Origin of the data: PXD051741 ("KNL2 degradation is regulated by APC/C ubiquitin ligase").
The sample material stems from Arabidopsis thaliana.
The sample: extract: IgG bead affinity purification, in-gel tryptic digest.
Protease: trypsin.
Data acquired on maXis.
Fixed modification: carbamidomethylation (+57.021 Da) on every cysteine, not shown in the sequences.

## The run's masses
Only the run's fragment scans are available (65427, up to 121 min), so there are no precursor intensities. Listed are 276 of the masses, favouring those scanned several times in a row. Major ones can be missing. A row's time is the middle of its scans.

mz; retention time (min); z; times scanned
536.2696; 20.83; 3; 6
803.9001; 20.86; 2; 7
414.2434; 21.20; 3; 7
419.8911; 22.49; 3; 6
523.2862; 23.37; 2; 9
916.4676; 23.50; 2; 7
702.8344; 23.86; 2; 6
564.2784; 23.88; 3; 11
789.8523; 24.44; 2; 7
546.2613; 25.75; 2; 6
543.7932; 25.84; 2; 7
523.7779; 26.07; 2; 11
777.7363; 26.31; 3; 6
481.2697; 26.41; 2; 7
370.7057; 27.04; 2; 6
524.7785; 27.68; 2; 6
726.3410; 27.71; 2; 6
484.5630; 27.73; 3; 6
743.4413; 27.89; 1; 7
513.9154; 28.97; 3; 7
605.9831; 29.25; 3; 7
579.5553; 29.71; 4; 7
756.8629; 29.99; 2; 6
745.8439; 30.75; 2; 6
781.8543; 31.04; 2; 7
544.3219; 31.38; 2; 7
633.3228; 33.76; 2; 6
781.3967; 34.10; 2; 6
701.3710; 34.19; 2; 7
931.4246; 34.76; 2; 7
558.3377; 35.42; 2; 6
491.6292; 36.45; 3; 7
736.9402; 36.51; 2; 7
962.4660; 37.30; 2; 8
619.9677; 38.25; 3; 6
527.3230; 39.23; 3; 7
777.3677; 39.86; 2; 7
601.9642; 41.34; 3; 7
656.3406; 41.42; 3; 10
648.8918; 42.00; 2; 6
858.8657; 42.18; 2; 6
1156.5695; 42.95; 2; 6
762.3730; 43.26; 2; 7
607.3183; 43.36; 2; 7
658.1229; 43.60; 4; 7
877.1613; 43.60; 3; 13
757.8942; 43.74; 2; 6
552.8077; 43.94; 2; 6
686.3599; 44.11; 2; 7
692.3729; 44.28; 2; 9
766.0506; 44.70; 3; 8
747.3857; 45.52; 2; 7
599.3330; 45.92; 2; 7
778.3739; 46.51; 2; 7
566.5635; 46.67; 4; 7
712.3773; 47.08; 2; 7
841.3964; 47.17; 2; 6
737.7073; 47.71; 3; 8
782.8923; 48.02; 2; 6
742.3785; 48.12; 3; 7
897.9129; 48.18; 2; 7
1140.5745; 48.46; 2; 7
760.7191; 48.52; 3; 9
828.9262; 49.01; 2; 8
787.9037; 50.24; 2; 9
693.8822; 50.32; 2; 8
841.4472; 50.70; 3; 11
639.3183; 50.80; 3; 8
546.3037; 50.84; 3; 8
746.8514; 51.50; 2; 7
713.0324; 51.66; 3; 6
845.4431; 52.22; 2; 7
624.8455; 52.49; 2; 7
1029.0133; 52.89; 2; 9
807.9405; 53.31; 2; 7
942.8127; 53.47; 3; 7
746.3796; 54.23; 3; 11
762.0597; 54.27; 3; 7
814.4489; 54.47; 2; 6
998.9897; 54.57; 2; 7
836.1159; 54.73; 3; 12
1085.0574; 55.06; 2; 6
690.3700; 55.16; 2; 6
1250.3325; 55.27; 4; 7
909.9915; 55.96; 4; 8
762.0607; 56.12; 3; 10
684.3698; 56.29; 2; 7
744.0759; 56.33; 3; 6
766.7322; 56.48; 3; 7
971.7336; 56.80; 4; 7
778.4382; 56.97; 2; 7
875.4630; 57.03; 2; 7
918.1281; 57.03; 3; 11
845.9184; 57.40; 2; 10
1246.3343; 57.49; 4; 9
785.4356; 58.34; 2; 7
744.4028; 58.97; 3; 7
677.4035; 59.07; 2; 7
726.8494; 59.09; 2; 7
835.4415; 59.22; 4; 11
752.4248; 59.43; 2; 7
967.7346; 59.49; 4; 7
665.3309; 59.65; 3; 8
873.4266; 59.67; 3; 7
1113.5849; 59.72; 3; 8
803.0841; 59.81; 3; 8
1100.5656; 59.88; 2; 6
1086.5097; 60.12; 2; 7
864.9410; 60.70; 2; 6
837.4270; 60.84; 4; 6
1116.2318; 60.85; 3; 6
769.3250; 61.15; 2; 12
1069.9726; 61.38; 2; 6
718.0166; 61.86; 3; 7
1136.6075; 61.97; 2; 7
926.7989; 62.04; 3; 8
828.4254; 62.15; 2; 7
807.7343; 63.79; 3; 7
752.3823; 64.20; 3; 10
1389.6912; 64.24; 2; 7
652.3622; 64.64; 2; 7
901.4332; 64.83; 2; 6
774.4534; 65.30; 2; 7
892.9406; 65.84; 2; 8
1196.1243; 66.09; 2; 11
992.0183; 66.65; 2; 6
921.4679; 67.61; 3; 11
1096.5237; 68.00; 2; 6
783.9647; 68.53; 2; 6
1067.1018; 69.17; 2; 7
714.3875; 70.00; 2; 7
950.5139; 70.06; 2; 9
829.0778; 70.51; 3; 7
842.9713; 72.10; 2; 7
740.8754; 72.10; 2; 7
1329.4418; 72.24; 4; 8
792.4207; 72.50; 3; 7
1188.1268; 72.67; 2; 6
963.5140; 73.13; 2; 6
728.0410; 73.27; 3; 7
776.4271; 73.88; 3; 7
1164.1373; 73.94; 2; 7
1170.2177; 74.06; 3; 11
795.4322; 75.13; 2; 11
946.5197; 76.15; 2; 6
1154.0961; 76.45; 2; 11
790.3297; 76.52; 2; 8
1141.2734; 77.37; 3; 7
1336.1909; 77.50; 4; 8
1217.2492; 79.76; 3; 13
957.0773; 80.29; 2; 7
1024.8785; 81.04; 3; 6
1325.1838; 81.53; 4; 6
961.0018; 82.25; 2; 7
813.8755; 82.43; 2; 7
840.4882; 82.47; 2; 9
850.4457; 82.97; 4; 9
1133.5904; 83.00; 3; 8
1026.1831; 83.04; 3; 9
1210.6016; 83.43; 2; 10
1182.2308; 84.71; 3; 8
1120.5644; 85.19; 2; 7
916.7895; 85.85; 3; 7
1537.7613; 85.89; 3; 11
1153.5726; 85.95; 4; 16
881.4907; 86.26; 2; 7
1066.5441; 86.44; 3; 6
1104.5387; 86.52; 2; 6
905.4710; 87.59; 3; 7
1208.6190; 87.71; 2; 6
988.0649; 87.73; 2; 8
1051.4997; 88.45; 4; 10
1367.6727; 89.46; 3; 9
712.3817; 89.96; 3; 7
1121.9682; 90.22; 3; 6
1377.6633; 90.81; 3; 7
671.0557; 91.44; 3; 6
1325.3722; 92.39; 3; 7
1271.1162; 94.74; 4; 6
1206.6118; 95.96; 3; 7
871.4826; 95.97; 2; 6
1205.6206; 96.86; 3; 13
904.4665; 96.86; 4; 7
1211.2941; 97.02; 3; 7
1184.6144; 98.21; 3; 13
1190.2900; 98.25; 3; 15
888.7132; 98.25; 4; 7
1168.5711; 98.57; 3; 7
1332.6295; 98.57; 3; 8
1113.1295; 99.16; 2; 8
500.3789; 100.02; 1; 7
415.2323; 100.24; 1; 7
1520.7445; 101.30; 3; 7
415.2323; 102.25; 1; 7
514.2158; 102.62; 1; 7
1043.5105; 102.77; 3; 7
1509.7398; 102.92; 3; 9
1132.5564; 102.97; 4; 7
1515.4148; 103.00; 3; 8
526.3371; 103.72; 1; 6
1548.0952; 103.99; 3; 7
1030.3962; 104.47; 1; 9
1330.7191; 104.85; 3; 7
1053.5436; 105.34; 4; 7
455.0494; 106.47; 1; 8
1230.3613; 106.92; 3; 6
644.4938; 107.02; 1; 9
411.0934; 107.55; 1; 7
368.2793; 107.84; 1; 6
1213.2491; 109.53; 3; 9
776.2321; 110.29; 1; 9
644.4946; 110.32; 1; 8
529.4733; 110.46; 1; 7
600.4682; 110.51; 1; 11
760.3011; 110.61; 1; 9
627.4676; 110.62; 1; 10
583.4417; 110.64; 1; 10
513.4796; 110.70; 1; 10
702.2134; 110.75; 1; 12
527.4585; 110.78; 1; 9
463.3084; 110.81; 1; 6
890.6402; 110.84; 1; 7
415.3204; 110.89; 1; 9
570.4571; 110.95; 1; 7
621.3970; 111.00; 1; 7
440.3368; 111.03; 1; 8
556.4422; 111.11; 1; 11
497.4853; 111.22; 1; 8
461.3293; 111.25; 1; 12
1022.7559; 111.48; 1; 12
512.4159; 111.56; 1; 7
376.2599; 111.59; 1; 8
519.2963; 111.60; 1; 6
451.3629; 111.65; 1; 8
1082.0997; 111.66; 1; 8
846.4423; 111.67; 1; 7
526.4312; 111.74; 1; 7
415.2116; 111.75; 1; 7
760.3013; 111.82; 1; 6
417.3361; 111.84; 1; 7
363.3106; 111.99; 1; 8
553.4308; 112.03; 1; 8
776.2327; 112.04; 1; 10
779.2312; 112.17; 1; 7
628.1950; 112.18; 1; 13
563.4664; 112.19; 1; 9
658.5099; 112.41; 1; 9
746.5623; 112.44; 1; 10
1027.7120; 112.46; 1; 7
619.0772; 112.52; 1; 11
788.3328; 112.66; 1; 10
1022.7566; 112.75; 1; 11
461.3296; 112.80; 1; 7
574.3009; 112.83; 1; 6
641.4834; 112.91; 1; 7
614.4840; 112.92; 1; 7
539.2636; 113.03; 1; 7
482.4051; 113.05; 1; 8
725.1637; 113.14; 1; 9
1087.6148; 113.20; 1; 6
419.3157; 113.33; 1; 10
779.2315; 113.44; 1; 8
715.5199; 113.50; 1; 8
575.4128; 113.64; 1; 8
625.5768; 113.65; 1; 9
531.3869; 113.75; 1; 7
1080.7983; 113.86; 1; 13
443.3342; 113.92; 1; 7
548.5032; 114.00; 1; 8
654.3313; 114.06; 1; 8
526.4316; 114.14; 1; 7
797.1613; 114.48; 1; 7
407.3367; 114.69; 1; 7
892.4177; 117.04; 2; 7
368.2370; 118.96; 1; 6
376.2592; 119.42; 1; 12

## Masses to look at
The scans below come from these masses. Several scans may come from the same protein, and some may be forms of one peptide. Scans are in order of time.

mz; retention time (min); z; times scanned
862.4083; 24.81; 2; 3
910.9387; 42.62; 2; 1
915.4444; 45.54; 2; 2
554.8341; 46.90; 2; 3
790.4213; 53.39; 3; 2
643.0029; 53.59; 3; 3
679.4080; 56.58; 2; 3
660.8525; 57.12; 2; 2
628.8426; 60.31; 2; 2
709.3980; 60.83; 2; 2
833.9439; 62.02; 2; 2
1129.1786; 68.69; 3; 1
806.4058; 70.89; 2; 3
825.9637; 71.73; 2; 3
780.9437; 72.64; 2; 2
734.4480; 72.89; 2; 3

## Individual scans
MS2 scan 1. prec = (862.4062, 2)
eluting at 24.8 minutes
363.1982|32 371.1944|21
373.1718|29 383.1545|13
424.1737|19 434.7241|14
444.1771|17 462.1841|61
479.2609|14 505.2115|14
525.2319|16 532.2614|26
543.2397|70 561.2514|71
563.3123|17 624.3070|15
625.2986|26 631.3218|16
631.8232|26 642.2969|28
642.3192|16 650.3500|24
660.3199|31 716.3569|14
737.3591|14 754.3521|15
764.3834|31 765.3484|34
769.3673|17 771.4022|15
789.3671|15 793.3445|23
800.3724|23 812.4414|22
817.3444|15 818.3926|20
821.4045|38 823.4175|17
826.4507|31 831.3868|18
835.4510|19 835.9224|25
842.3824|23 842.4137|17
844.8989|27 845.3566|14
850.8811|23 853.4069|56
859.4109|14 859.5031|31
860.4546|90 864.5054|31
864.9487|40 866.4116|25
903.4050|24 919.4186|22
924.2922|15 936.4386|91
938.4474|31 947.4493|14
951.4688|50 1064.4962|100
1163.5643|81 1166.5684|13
Annotation:
363.1982	y3
371.1944	int(GDVV)
373.1718	int(TGDV)
444.1771	b5-H2O
462.1841	b5
543.2397	b6-H2O
561.2514	b6
563.3123	y5
631.8232	y12++
650.3500	y6
660.3199	b7
764.3834	y7
821.4045	y8
853.4069	precursor-H2O++
903.4050	b9
919.4186	y9-NH3
936.4386	y9
1064.4962	y10
1163.5643	y11
Hits:
1. TSTGDVVQN(+0.98)GNSTVSTR (99%)
From: MMS19 nucleotide excision repair protein homolog (MMS19, Q0WVF8)

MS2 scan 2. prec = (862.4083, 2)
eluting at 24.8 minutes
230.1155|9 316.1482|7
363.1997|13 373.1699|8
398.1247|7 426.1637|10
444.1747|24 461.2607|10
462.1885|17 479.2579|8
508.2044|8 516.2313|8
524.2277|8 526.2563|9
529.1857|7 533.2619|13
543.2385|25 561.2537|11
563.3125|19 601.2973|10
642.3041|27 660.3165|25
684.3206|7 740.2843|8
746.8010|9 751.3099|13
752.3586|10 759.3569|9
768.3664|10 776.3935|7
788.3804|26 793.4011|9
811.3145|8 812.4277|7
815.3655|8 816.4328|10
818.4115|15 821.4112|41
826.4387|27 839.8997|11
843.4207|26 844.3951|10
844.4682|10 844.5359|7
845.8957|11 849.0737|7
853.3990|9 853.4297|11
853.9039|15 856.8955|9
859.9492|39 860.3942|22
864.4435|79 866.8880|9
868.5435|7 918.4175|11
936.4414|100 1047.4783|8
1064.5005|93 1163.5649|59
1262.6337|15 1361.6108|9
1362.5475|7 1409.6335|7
The same precursor as scan 1 and at about the same time. Shared peaks include that scan's b6, b7, y3, y5, y8, y9, y10 and y11.
Annotation:
363.1997	y3
373.1699	int(TGDV)
444.1747	b5-H2O
462.1885	b5
543.2385	b6-H2O
561.2537	b6
563.3125	y5
642.3041	b7-H2O
660.3165	b7
759.3569	y15-H2O++
768.3664	y15++
788.3804	b8
821.4112	y8
853.3990	precursor-H2O++
853.9039	precursor-NH3++
918.4175	y9-H2O
936.4414	y9
1047.4783	y10-NH3
1064.5005	y10
1163.5649	y11
1262.6337	y12
1361.6108	b14
Hits:
1. TSTGDVVQN(+0.98)GNSTVSTR (99%)
From: MMS19 nucleotide excision repair protein homolog (MMS19, Q0WVF8)

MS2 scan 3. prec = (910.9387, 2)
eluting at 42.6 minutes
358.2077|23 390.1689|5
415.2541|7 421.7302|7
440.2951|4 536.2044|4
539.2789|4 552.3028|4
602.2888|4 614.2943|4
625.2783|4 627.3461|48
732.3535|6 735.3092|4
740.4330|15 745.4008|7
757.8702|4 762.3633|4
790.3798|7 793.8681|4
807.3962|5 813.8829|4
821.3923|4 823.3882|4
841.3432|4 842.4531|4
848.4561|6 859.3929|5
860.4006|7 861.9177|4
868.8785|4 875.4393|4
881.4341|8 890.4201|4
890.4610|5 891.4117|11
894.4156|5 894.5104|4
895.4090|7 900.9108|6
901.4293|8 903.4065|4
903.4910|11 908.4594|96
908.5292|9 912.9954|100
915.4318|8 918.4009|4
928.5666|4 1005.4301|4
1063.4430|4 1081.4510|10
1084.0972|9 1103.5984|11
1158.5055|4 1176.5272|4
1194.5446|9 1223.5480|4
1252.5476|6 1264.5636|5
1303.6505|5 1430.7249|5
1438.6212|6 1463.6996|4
Annotation:
358.2077	y3
390.1689	b3
627.3461	y6
740.4330	y7
903.4910	y8
918.4009	b8
1063.4430	b9-H2O
1081.4510	b9
1176.5272	b10-H2O
1194.5446	b10
1303.6505	y12
Hits:
1. IEM(+15.99)QGDDLYLPTAPNK (90%)
From: Phosphatidylinositol 4-kinase alpha 1 (PI4KA1, Q9SXA1)

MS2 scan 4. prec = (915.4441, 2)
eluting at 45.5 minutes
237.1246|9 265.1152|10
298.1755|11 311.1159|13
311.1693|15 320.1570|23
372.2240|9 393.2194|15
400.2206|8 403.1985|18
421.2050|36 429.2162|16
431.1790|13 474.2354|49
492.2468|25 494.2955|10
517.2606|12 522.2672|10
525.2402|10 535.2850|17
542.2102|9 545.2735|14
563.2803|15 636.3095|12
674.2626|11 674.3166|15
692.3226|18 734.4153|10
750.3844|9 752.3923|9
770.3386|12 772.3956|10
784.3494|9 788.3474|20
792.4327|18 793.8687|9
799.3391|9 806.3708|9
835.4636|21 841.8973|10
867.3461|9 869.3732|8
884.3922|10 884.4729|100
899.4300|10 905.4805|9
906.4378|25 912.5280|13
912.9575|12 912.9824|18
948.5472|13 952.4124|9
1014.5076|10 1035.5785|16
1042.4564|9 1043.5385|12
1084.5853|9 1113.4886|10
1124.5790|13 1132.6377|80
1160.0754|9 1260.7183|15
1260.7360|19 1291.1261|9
Annotation:
431.1790	b4
494.2955	y4
522.2672	y8++
542.2102	b5-H2O
674.2626	b6
752.3923	y6
906.4378	precursor-H2O++
1043.5385	y8
Hits:
1. (+42.01)-ASETENIKYEESFIK (90%)
From: Serine aminopeptidase S33 domain-containing protein (AN1_LOCUS10407, A0A654F5J5)

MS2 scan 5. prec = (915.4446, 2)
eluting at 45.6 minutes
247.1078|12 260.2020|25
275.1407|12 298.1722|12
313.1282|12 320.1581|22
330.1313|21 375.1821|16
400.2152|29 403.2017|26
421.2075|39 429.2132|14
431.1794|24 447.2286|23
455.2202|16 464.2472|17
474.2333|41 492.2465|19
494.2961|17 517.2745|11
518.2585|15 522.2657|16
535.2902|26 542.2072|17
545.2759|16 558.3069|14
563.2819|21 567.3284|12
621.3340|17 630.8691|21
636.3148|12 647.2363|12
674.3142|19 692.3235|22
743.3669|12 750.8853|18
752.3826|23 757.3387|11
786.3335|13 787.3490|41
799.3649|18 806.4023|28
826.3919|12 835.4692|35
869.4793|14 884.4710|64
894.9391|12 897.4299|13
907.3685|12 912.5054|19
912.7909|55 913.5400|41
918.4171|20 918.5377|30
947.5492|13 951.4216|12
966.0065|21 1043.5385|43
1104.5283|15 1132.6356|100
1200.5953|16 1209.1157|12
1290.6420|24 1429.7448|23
The same precursor as scan 4 and at about the same time. Shared peaks include scan 4's b4, y4, y6, y8 and y8++.
Annotation:
260.2020	y2
330.1313	b3
403.2017	int(KYE-H2O)
421.2075	int(KYE)
431.1794	b4
494.2961	y4
522.2657	y8++
542.2072	b5-H2O
750.8853	y12++
752.3826	y6
787.3490	b7
806.4023	y13-H2O++
897.4299	b8-H2O
1043.5385	y8
Hits:
1. (+42.01)-ASETENIKYEESFIK (90%)
From: Serine aminopeptidase S33 domain-containing protein (AN1_LOCUS10407, A0A654F5J5)

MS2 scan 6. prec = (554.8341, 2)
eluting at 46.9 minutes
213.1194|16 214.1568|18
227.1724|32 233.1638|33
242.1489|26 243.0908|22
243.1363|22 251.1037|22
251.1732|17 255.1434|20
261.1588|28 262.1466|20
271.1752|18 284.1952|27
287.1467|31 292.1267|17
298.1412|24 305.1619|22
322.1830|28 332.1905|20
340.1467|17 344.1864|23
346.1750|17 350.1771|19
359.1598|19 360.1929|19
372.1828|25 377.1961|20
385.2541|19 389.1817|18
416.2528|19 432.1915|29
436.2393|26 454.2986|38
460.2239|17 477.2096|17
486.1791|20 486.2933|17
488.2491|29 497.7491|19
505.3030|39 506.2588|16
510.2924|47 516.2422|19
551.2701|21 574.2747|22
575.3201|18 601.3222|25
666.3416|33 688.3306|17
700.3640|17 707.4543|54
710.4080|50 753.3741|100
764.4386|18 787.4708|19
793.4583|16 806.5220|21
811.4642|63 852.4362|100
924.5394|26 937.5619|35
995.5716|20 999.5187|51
Annotation:
486.2933	b5
510.2924	y4
710.4080	y6
811.4642	y7
924.5394	y8
995.5716	y9
Hits:
1. IALTSLSYLK (90%)
From: ARM repeat superfamily protein (At5g06120, F4K2C1)

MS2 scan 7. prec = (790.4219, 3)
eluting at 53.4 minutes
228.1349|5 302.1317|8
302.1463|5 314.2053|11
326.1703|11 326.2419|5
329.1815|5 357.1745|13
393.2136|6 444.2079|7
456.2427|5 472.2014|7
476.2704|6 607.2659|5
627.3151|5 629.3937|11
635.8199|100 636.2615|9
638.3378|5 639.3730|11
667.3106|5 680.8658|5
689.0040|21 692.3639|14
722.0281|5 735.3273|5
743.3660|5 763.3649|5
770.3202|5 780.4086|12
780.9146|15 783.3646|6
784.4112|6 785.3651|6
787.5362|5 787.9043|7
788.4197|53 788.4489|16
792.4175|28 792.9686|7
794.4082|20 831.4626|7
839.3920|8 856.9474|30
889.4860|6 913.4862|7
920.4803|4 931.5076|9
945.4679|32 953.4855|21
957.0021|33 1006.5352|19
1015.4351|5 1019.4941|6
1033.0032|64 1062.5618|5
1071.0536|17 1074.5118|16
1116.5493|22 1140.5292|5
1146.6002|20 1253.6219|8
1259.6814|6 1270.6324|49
Annotation:
228.1349	b2
329.1815	a3
357.1745	b3
456.2427	b4
784.4112	precursor-NH3+++
856.9474	y15++
913.4862	y16++
945.4679	b17-NH3++
957.0021	y17++
1006.5352	y18++
1062.5618	y19-NH3++
1071.0536	y19++
Hits:
1. LNEVSLPFIVLHGEDDKVTDK selected as M+1 (75%)
From: Serine aminopeptidase S33 domain-containing protein (AN1_LOCUS10407, A0A654F5J5), if the peptide is right

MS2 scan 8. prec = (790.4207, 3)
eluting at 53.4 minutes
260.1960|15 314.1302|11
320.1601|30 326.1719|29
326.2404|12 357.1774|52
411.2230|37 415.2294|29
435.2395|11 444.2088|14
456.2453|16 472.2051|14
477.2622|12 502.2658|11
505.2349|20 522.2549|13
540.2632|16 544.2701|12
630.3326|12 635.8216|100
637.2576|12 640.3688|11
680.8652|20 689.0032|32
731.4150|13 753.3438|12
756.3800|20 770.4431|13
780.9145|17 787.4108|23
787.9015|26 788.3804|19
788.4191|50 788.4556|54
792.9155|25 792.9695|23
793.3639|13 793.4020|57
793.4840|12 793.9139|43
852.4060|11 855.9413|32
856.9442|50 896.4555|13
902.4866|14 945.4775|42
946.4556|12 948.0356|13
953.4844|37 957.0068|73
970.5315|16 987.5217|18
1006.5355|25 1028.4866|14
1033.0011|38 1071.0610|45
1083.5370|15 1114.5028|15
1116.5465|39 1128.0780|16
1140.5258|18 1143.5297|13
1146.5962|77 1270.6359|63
Annotation:
357.1774	b3
456.2453	b4
856.9442	y15++
945.4775	b17-NH3++
957.0068	y17++
1006.5355	y18++
1071.0610	y19++
1128.0780	y20++
1143.5297	y10
Hits:
1. LNEVSLPFIVLHGEDDKVTDK selected as M+1 (90%)
From: Serine aminopeptidase S33 domain-containing protein (AN1_LOCUS10407, A0A654F5J5)

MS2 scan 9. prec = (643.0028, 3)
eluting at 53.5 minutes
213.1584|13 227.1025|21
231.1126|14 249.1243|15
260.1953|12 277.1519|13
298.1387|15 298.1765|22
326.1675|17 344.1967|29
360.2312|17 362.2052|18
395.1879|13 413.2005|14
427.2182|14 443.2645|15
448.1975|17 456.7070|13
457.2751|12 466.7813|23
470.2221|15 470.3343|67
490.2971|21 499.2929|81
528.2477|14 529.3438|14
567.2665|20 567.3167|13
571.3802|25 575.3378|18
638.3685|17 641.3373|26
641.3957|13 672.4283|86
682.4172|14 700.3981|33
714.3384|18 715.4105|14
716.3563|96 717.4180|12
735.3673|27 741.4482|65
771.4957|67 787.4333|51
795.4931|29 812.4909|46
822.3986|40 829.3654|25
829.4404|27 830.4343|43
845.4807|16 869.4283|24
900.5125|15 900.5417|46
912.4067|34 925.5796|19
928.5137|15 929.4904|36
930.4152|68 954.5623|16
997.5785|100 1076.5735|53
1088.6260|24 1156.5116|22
Annotation:
260.1953	y2
427.2182	int(TPEV)
456.7070	b8-H2O++
470.3343	y4
490.2971	y9-H2O++
499.2929	y9++
567.2665	b5
571.3802	y5
672.4283	y6
714.3384	b6
771.4957	y7
829.3654	b7
900.5417	y8
912.4067	b8-H2O
930.4152	b8
997.5785	y9
1156.5116	b10
Hits:
1. GVSHWFDTPEVTTPLLK (99%)
From: ARM repeat superfamily protein (At5g06120, F4K2C1)

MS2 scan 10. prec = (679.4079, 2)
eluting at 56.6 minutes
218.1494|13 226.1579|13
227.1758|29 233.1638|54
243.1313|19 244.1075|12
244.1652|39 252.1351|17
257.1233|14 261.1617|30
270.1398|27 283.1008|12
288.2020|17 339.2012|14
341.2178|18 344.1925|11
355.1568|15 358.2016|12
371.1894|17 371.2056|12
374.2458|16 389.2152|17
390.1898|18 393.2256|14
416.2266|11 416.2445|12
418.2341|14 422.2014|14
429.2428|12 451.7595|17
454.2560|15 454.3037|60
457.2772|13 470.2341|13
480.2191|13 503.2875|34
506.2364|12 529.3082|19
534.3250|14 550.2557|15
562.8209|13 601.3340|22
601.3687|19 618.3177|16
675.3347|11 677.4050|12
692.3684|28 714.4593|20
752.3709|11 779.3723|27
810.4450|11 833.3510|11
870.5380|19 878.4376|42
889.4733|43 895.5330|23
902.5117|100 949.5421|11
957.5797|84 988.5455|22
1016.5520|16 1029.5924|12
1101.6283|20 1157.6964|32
Annotation:
226.1579	y2-H2O
244.1652	y2
270.1398	b3-H2O
454.3037	y4
601.3687	y5
714.4593	y6
870.5380	y8
957.5797	y9
1157.6964	y11
Hits:
1. VTSISGVLFPLPK (99%)
From: Phosphatidylinositol 4-kinase alpha 1 (PI4KA1, Q9SXA1)

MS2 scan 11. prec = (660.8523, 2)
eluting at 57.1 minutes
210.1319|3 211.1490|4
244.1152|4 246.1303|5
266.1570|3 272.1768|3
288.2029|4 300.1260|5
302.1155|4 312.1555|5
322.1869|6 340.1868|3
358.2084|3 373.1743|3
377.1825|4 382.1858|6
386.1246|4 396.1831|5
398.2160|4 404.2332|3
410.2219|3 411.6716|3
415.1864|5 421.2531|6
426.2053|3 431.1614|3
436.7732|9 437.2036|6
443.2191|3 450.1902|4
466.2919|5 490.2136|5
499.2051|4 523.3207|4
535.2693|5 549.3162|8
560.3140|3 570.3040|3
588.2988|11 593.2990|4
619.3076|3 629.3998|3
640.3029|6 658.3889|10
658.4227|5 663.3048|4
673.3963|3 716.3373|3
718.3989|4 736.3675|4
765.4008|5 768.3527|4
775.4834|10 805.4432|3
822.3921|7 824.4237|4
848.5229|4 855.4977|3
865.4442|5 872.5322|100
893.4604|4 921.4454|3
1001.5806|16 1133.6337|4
Annotation:
302.1155	b3-H2O
322.1869	y2
340.1868	int(EPL)
404.2332	y3-NH3
421.2531	y3
431.1614	b4-H2O
436.7732	y7++
549.3162	y4
775.4834	y6
855.4977	y7-NH3
872.5322	y7
1001.5806	y8
Hits:
1. TSMEPLLQVFR (99%)
From: ARM repeat superfamily protein (At5g06120, F4K2C1)

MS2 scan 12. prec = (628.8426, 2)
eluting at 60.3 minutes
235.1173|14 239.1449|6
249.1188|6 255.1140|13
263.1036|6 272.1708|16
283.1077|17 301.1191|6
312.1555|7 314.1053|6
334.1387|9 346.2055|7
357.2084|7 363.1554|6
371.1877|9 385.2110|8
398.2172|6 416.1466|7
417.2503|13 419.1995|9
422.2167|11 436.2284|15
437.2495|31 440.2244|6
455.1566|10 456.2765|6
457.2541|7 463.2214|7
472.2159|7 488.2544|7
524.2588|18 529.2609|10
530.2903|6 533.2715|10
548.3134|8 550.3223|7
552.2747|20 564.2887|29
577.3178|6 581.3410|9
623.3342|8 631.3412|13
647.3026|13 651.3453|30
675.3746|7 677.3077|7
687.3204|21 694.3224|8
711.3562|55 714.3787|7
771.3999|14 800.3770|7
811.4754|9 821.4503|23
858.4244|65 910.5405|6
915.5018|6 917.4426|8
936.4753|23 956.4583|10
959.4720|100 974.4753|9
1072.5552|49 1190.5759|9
Annotation:
419.1995	y3-NH3
436.2284	y3
564.2887	y4
711.3562	y5
821.4503	b7
858.4244	y6
959.4720	y7
1072.5552	y8
Hits:
1. AILTFFQNFR (99%)
From: ARM repeat superfamily protein (At5g06120, F4K2C1)

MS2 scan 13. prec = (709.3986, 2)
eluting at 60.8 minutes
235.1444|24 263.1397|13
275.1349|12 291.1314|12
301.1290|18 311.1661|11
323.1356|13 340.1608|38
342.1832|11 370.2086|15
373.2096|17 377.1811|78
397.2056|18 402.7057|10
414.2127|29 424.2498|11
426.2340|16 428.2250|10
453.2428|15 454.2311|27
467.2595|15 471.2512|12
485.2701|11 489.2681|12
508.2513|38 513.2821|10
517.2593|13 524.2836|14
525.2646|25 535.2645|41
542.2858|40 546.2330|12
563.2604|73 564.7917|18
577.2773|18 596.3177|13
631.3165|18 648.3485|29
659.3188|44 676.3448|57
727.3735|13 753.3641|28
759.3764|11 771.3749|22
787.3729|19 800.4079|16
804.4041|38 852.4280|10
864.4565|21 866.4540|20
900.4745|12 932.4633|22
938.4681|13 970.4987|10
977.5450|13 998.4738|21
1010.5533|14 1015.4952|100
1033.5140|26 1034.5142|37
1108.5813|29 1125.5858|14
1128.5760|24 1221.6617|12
Annotation:
373.2096	y6-H2O++
485.2701	y4-NH3
489.2681	y8++
864.4565	y7
977.5450	y8
1108.5813	y9
1221.6617	y10
Hits:
1. VPIMITFNVIDR (90%)
From: Phosphatidylinositol 4-kinase alpha 1 (PI4KA1, Q9SXA1)

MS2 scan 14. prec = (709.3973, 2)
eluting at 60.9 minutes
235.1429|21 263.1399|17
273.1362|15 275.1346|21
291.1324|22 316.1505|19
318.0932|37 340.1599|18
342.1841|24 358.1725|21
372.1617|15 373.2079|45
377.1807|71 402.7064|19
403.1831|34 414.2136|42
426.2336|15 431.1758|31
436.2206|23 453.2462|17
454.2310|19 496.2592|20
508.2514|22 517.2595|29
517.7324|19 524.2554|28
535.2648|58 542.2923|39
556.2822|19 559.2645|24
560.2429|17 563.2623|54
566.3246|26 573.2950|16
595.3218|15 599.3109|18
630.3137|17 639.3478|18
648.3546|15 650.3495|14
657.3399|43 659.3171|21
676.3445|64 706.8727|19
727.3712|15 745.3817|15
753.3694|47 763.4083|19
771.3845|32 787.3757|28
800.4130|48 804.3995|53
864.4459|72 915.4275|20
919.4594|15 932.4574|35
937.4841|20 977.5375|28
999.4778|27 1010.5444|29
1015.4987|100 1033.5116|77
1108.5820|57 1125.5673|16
The same precursor as scan 13 and at about the same time. Recurring here: scan 13's y7, y8 and y9.
Annotation:
373.2079	y6-H2O++
599.3109	y5-NH3
763.4083	y6
864.4459	y7
977.5375	y8
1108.5820	y9
Hits:
1. VPIMITFNVIDR (90%)
From: Phosphatidylinositol 4-kinase alpha 1 (PI4KA1, Q9SXA1)

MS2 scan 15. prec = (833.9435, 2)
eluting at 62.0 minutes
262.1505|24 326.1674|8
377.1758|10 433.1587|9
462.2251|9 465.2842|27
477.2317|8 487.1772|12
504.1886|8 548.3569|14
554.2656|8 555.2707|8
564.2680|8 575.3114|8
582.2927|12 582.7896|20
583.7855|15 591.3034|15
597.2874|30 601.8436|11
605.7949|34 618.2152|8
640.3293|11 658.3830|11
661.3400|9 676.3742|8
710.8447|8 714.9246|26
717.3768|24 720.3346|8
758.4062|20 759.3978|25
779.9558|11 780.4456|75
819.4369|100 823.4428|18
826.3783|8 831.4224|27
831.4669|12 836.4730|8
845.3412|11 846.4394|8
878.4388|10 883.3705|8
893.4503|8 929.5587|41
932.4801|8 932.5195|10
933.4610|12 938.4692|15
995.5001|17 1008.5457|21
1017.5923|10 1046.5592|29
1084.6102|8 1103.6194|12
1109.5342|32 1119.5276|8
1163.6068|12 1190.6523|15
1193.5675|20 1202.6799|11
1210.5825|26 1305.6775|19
Annotation:
465.2842	y8++
477.2317	b4
548.3569	y4
564.2680	b5
929.5587	y8
1103.6194	y10
1119.5276	b11
1190.6523	y11
1305.6775	y12
Hits:
1. LTFDSSSPNGILLFR (90%)
From: ARM repeat superfamily protein (At5g06120, F4K2C1)

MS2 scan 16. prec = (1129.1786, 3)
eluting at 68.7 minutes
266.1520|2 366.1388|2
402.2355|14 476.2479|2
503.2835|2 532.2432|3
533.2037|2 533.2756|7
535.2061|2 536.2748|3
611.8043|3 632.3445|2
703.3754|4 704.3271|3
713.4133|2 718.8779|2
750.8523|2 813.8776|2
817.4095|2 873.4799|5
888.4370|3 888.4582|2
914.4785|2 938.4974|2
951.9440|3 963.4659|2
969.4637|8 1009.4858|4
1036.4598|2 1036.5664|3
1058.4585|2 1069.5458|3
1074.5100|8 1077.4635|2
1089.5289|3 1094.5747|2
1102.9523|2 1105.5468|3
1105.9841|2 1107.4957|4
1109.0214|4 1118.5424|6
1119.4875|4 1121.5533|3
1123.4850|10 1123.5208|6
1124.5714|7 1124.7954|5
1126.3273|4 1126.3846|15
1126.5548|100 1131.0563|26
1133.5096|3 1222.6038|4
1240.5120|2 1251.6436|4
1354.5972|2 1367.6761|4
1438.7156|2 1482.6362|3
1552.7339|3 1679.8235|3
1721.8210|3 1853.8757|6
Annotation:
476.2479	y4
533.2037	b5
611.8043	y12++
750.8523	y14++
969.4637	y9
1077.4635	b11
1123.4850	precursor-NH3+++
1222.6038	y12
1240.5120	b12
1367.6761	y13-H2O
1482.6362	b14
Hits:
1. SQMGETTDGGLYEIFQQDYGPVGSTTFETAR (90%)
From: Phosphatidylinositol 4-kinase alpha 1 (PI4KA1, Q9SXA1)

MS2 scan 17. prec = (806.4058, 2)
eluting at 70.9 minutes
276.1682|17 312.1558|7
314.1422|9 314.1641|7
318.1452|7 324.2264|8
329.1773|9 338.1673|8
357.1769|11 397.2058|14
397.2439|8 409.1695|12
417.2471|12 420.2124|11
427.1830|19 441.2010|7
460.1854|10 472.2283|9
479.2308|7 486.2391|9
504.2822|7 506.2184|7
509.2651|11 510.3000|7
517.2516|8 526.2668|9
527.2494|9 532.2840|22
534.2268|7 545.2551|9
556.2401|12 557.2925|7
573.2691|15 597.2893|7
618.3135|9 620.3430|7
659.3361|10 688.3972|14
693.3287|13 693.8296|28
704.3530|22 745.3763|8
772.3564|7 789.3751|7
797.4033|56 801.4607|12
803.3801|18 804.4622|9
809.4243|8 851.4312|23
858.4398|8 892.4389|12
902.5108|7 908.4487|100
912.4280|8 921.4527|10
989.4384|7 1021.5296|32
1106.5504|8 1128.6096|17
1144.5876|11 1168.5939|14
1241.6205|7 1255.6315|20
Annotation:
276.1682	y2
329.1773	a3
357.1769	b3
417.2471	int(LGFV)
427.1830	b4-NH3
506.2184	y4
573.2691	b5-H2O
704.3530	b6
797.4033	precursor-H2O++
851.4312	y7
908.4487	b8
1021.5296	y9
1168.5939	y10
1255.6315	y11
Hits:
1. QDISFLGFVVDDTR (99%)
From: MMS19 nucleotide excision repair protein homolog (MMS19, Q0WVF8)

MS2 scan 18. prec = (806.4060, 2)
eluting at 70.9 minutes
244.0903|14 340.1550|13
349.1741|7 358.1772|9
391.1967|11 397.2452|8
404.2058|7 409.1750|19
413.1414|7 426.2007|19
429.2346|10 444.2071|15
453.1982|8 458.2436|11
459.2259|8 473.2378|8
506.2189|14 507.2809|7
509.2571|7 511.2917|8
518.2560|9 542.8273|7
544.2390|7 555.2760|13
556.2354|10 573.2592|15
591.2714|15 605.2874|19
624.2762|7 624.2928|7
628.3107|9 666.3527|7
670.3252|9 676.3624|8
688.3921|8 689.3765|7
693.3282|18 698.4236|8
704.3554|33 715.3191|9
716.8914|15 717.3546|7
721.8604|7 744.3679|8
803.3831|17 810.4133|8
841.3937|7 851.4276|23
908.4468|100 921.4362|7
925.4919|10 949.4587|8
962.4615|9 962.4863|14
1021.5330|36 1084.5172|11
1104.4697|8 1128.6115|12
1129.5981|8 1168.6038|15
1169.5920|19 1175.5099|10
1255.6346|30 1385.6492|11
The same precursor as scan 17 and at about the same time. The peaks in common include that scan's b6, b8, y4, y7, y9, y10 and y11.
Annotation:
244.0903	b2
340.1550	b3-NH3
391.1967	y3
426.2007	b4-H2O
444.2071	b4
506.2189	y4
573.2592	b5-H2O
591.2714	b5
605.2874	y5
628.3107	y11++
676.3624	a6
704.3554	b6
744.3679	b7-NH3
851.4276	y7
908.4468	b8
1021.5330	y9
1168.6038	y10
1255.6346	y11
Hits:
1. QDISFLGFVVDDTR (98%)
From: MMS19 nucleotide excision repair protein homolog (MMS19, Q0WVF8)

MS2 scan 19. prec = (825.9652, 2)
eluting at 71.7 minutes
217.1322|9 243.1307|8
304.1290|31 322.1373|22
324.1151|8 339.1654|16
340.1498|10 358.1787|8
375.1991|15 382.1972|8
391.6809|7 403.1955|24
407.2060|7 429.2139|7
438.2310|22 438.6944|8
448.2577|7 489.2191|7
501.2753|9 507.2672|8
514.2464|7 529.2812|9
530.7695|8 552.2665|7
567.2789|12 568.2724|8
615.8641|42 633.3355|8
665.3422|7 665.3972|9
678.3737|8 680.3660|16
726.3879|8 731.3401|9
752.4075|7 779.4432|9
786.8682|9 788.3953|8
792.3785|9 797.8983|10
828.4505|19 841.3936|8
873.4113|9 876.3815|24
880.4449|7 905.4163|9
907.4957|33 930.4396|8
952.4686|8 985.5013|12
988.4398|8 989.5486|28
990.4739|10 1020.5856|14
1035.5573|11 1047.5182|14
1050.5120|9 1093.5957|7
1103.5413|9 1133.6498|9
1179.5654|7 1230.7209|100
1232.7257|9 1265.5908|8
Annotation:
304.1290	b3-H2O
322.1373	b3
375.1991	int(QVF)
403.1955	b4-H2O
615.8641	y11++
665.3972	y12++
680.3660	y6
779.4432	y7
907.4957	y8
1020.5856	y9
1133.6498	y10
1230.7209	y11
Hits:
1. SFSVPLIQVFTSAVR (99%)
From: a variant or close relative of MMS19 nucleotide excision repair protein homolog (MMS19, Q0WVF8)

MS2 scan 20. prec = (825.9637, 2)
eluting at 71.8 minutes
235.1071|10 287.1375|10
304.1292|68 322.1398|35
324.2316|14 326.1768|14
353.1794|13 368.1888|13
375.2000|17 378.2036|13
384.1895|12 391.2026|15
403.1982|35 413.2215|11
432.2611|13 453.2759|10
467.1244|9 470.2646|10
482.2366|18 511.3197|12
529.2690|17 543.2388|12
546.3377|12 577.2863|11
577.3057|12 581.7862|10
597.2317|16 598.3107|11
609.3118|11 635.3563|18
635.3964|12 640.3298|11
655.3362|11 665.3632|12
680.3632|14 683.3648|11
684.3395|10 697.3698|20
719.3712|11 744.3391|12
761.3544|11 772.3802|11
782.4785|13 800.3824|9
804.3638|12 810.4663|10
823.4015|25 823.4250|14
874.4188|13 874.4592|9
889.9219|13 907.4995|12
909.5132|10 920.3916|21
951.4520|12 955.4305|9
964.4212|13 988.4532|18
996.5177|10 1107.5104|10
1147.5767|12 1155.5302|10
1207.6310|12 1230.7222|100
Same precursor as scan 19 and at about the same time. The peaks in common include that scan's b3, y8 and y11.
Annotation:
235.1071	b2
304.1292	b3-H2O
322.1398	b3
375.2000	int(QVF)
403.1982	b4-H2O
432.2611	y4
907.4995	y8
1230.7222	y11
Hits:
1. SFSVPLIQVFTSAVR (90%)
From: a variant or close relative of MMS19 nucleotide excision repair protein homolog (MMS19, Q0WVF8)

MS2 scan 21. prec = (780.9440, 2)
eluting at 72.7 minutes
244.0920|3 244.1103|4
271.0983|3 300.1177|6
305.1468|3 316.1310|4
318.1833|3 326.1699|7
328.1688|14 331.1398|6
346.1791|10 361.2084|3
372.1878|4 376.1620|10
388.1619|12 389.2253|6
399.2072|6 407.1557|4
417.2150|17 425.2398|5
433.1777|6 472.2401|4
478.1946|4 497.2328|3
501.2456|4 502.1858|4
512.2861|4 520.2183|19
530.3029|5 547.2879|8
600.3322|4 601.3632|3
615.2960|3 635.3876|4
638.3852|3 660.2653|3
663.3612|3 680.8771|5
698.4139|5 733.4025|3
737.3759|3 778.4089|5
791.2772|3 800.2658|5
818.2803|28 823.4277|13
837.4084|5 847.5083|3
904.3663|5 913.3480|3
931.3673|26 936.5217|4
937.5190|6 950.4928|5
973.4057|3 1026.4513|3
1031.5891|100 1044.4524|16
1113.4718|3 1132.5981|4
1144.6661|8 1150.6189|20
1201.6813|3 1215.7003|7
Annotation:
318.1833	a3
328.1688	b3-H2O
346.1791	b3
399.2072	b4-H2O
417.2150	b4
512.2861	b5-H2O
530.3029	b5
635.3876	y5
1031.5891	y9
1144.6661	y10
1215.7003	y11
Hits:
1. MTLAIPLADILAYR (90%)
From: ARM repeat superfamily protein (At5g06120, F4K2C1)

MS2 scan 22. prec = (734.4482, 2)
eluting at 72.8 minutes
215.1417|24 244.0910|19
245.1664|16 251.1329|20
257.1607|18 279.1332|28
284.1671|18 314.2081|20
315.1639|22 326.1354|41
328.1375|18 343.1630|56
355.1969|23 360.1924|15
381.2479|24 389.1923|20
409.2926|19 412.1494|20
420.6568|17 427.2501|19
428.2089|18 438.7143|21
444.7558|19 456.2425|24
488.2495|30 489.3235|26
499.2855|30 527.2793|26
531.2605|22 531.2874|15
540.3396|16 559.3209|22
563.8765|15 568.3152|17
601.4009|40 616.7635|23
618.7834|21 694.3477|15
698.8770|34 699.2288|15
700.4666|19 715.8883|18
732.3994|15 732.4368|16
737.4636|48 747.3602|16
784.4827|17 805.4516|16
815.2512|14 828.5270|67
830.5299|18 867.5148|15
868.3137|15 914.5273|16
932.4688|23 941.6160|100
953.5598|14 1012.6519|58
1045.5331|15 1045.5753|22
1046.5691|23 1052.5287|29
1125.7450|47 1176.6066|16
Annotation:
244.0910	b2
314.2081	int(ISL)
315.1639	a3
326.1354	b3-NH3
343.1630	b3
456.2425	b4
499.2855	a5
527.2793	b5
601.4009	y5
700.4666	y6
828.5270	y7
941.6160	y8
1012.6519	y9
1125.7450	y10
Hits:
1. QDVLALQVISLLR (98%)
From: Phosphatidylinositol 4-kinase alpha 1 (PI4KA1, Q9SXA1)

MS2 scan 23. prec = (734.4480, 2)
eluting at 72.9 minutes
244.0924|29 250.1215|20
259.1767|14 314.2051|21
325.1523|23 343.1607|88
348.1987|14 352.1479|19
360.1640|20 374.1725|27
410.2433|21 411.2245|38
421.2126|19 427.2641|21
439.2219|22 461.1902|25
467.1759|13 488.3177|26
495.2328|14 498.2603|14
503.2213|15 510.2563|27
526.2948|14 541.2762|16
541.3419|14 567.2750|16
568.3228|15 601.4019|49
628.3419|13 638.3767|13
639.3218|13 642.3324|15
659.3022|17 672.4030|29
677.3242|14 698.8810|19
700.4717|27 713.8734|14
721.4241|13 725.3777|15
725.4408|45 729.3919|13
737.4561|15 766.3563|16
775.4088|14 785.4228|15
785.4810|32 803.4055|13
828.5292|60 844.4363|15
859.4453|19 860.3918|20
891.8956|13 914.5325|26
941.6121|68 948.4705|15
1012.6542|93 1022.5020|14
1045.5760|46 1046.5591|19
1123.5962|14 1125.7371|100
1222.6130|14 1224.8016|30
Same precursor as scan 22 and at about the same time. The peaks in common include scan 22's b2, b3, y5, y6, y7, y8, y9 and y10.
Annotation:
244.0924	b2
314.2051	int(ISL)
325.1523	b3-H2O
343.1607	b3
439.2219	b4-NH3
488.3177	y4
510.2563	b5-NH3
601.4019	y5
700.4717	y6
725.4408	precursor-H2O++
828.5292	y7
941.6121	y8
1012.6542	y9
1125.7371	y10
1224.8016	y11
Hits:
1. QDVLALQVISLLR (99%)
From: Phosphatidylinositol 4-kinase alpha 1 (PI4KA1, Q9SXA1)

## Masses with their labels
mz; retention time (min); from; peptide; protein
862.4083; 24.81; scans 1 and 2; TSTGDVVQN(+0.98)GNSTVSTR; MMS19
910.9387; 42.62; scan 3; IEM(+15.99)QGDDLYLPTAPNK; PI4KA1
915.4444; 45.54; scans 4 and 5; (+42.01)-ASETENIKYEESFIK; Serine aminopeptidase S33 domain-containing protein (A0A654F5J5)
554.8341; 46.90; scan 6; IALTSLSYLK; ARM repeat superfamily protein (F4K2C1)
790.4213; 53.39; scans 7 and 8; LNEVSLPFIVLHGEDDKVTDK selected as M+1; Serine aminopeptidase S33 domain-containing protein (A0A654F5J5)
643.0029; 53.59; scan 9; GVSHWFDTPEVTTPLLK; ARM repeat superfamily protein (F4K2C1)
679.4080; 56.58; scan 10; VTSISGVLFPLPK; PI4KA1
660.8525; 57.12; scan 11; TSMEPLLQVFR; ARM repeat superfamily protein (F4K2C1)
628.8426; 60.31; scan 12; AILTFFQNFR; ARM repeat superfamily protein (F4K2C1)
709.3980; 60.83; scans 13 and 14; VPIMITFNVIDR; PI4KA1
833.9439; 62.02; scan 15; LTFDSSSPNGILLFR; ARM repeat superfamily protein (F4K2C1)
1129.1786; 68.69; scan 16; SQMGETTDGGLYEIFQQDYGPVGSTTFETAR; PI4KA1
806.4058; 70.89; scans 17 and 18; QDISFLGFVVDDTR; MMS19
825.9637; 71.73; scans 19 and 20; SFSVPLIQVFTSAVR; a variant or close relative of MMS19
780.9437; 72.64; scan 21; MTLAIPLADILAYR; ARM repeat superfamily protein (F4K2C1)
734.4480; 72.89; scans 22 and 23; QDVLALQVISLLR; PI4KA1

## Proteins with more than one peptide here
- Scans 1, 2, 17, 18, 19 and 20: 3 peptides of MMS19 nucleotide excision repair protein homolog (MMS19, Q0WVF8) or of its close relatives.
- Scans 3, 10, 13, 14, 16, 22 and 23: 5 peptides of Phosphatidylinositol 4-kinase alpha 1 (PI4KA1, Q9SXA1). These scans cover residues 1686-1698, 1712-1727, 1746-1757, 1779-1791 and 1828-1858 of its 2028 residues.
- Scans 4, 5 and 8: 2 peptides of Serine aminopeptidase S33 domain-containing protein (AN1_LOCUS10407, A0A654F5J5). These scans cover residues 12-26 and 234-254 of its 327 residues. Scan 7 may belong here too.
- Scans 6, 9, 11, 12, 15 and 21: 6 peptides of ARM repeat superfamily protein (At5g06120, F4K2C1). These scans cover residues 192-201, 550-559, 683-693, 750-766, 779-793 and 862-875 of its 1066 residues.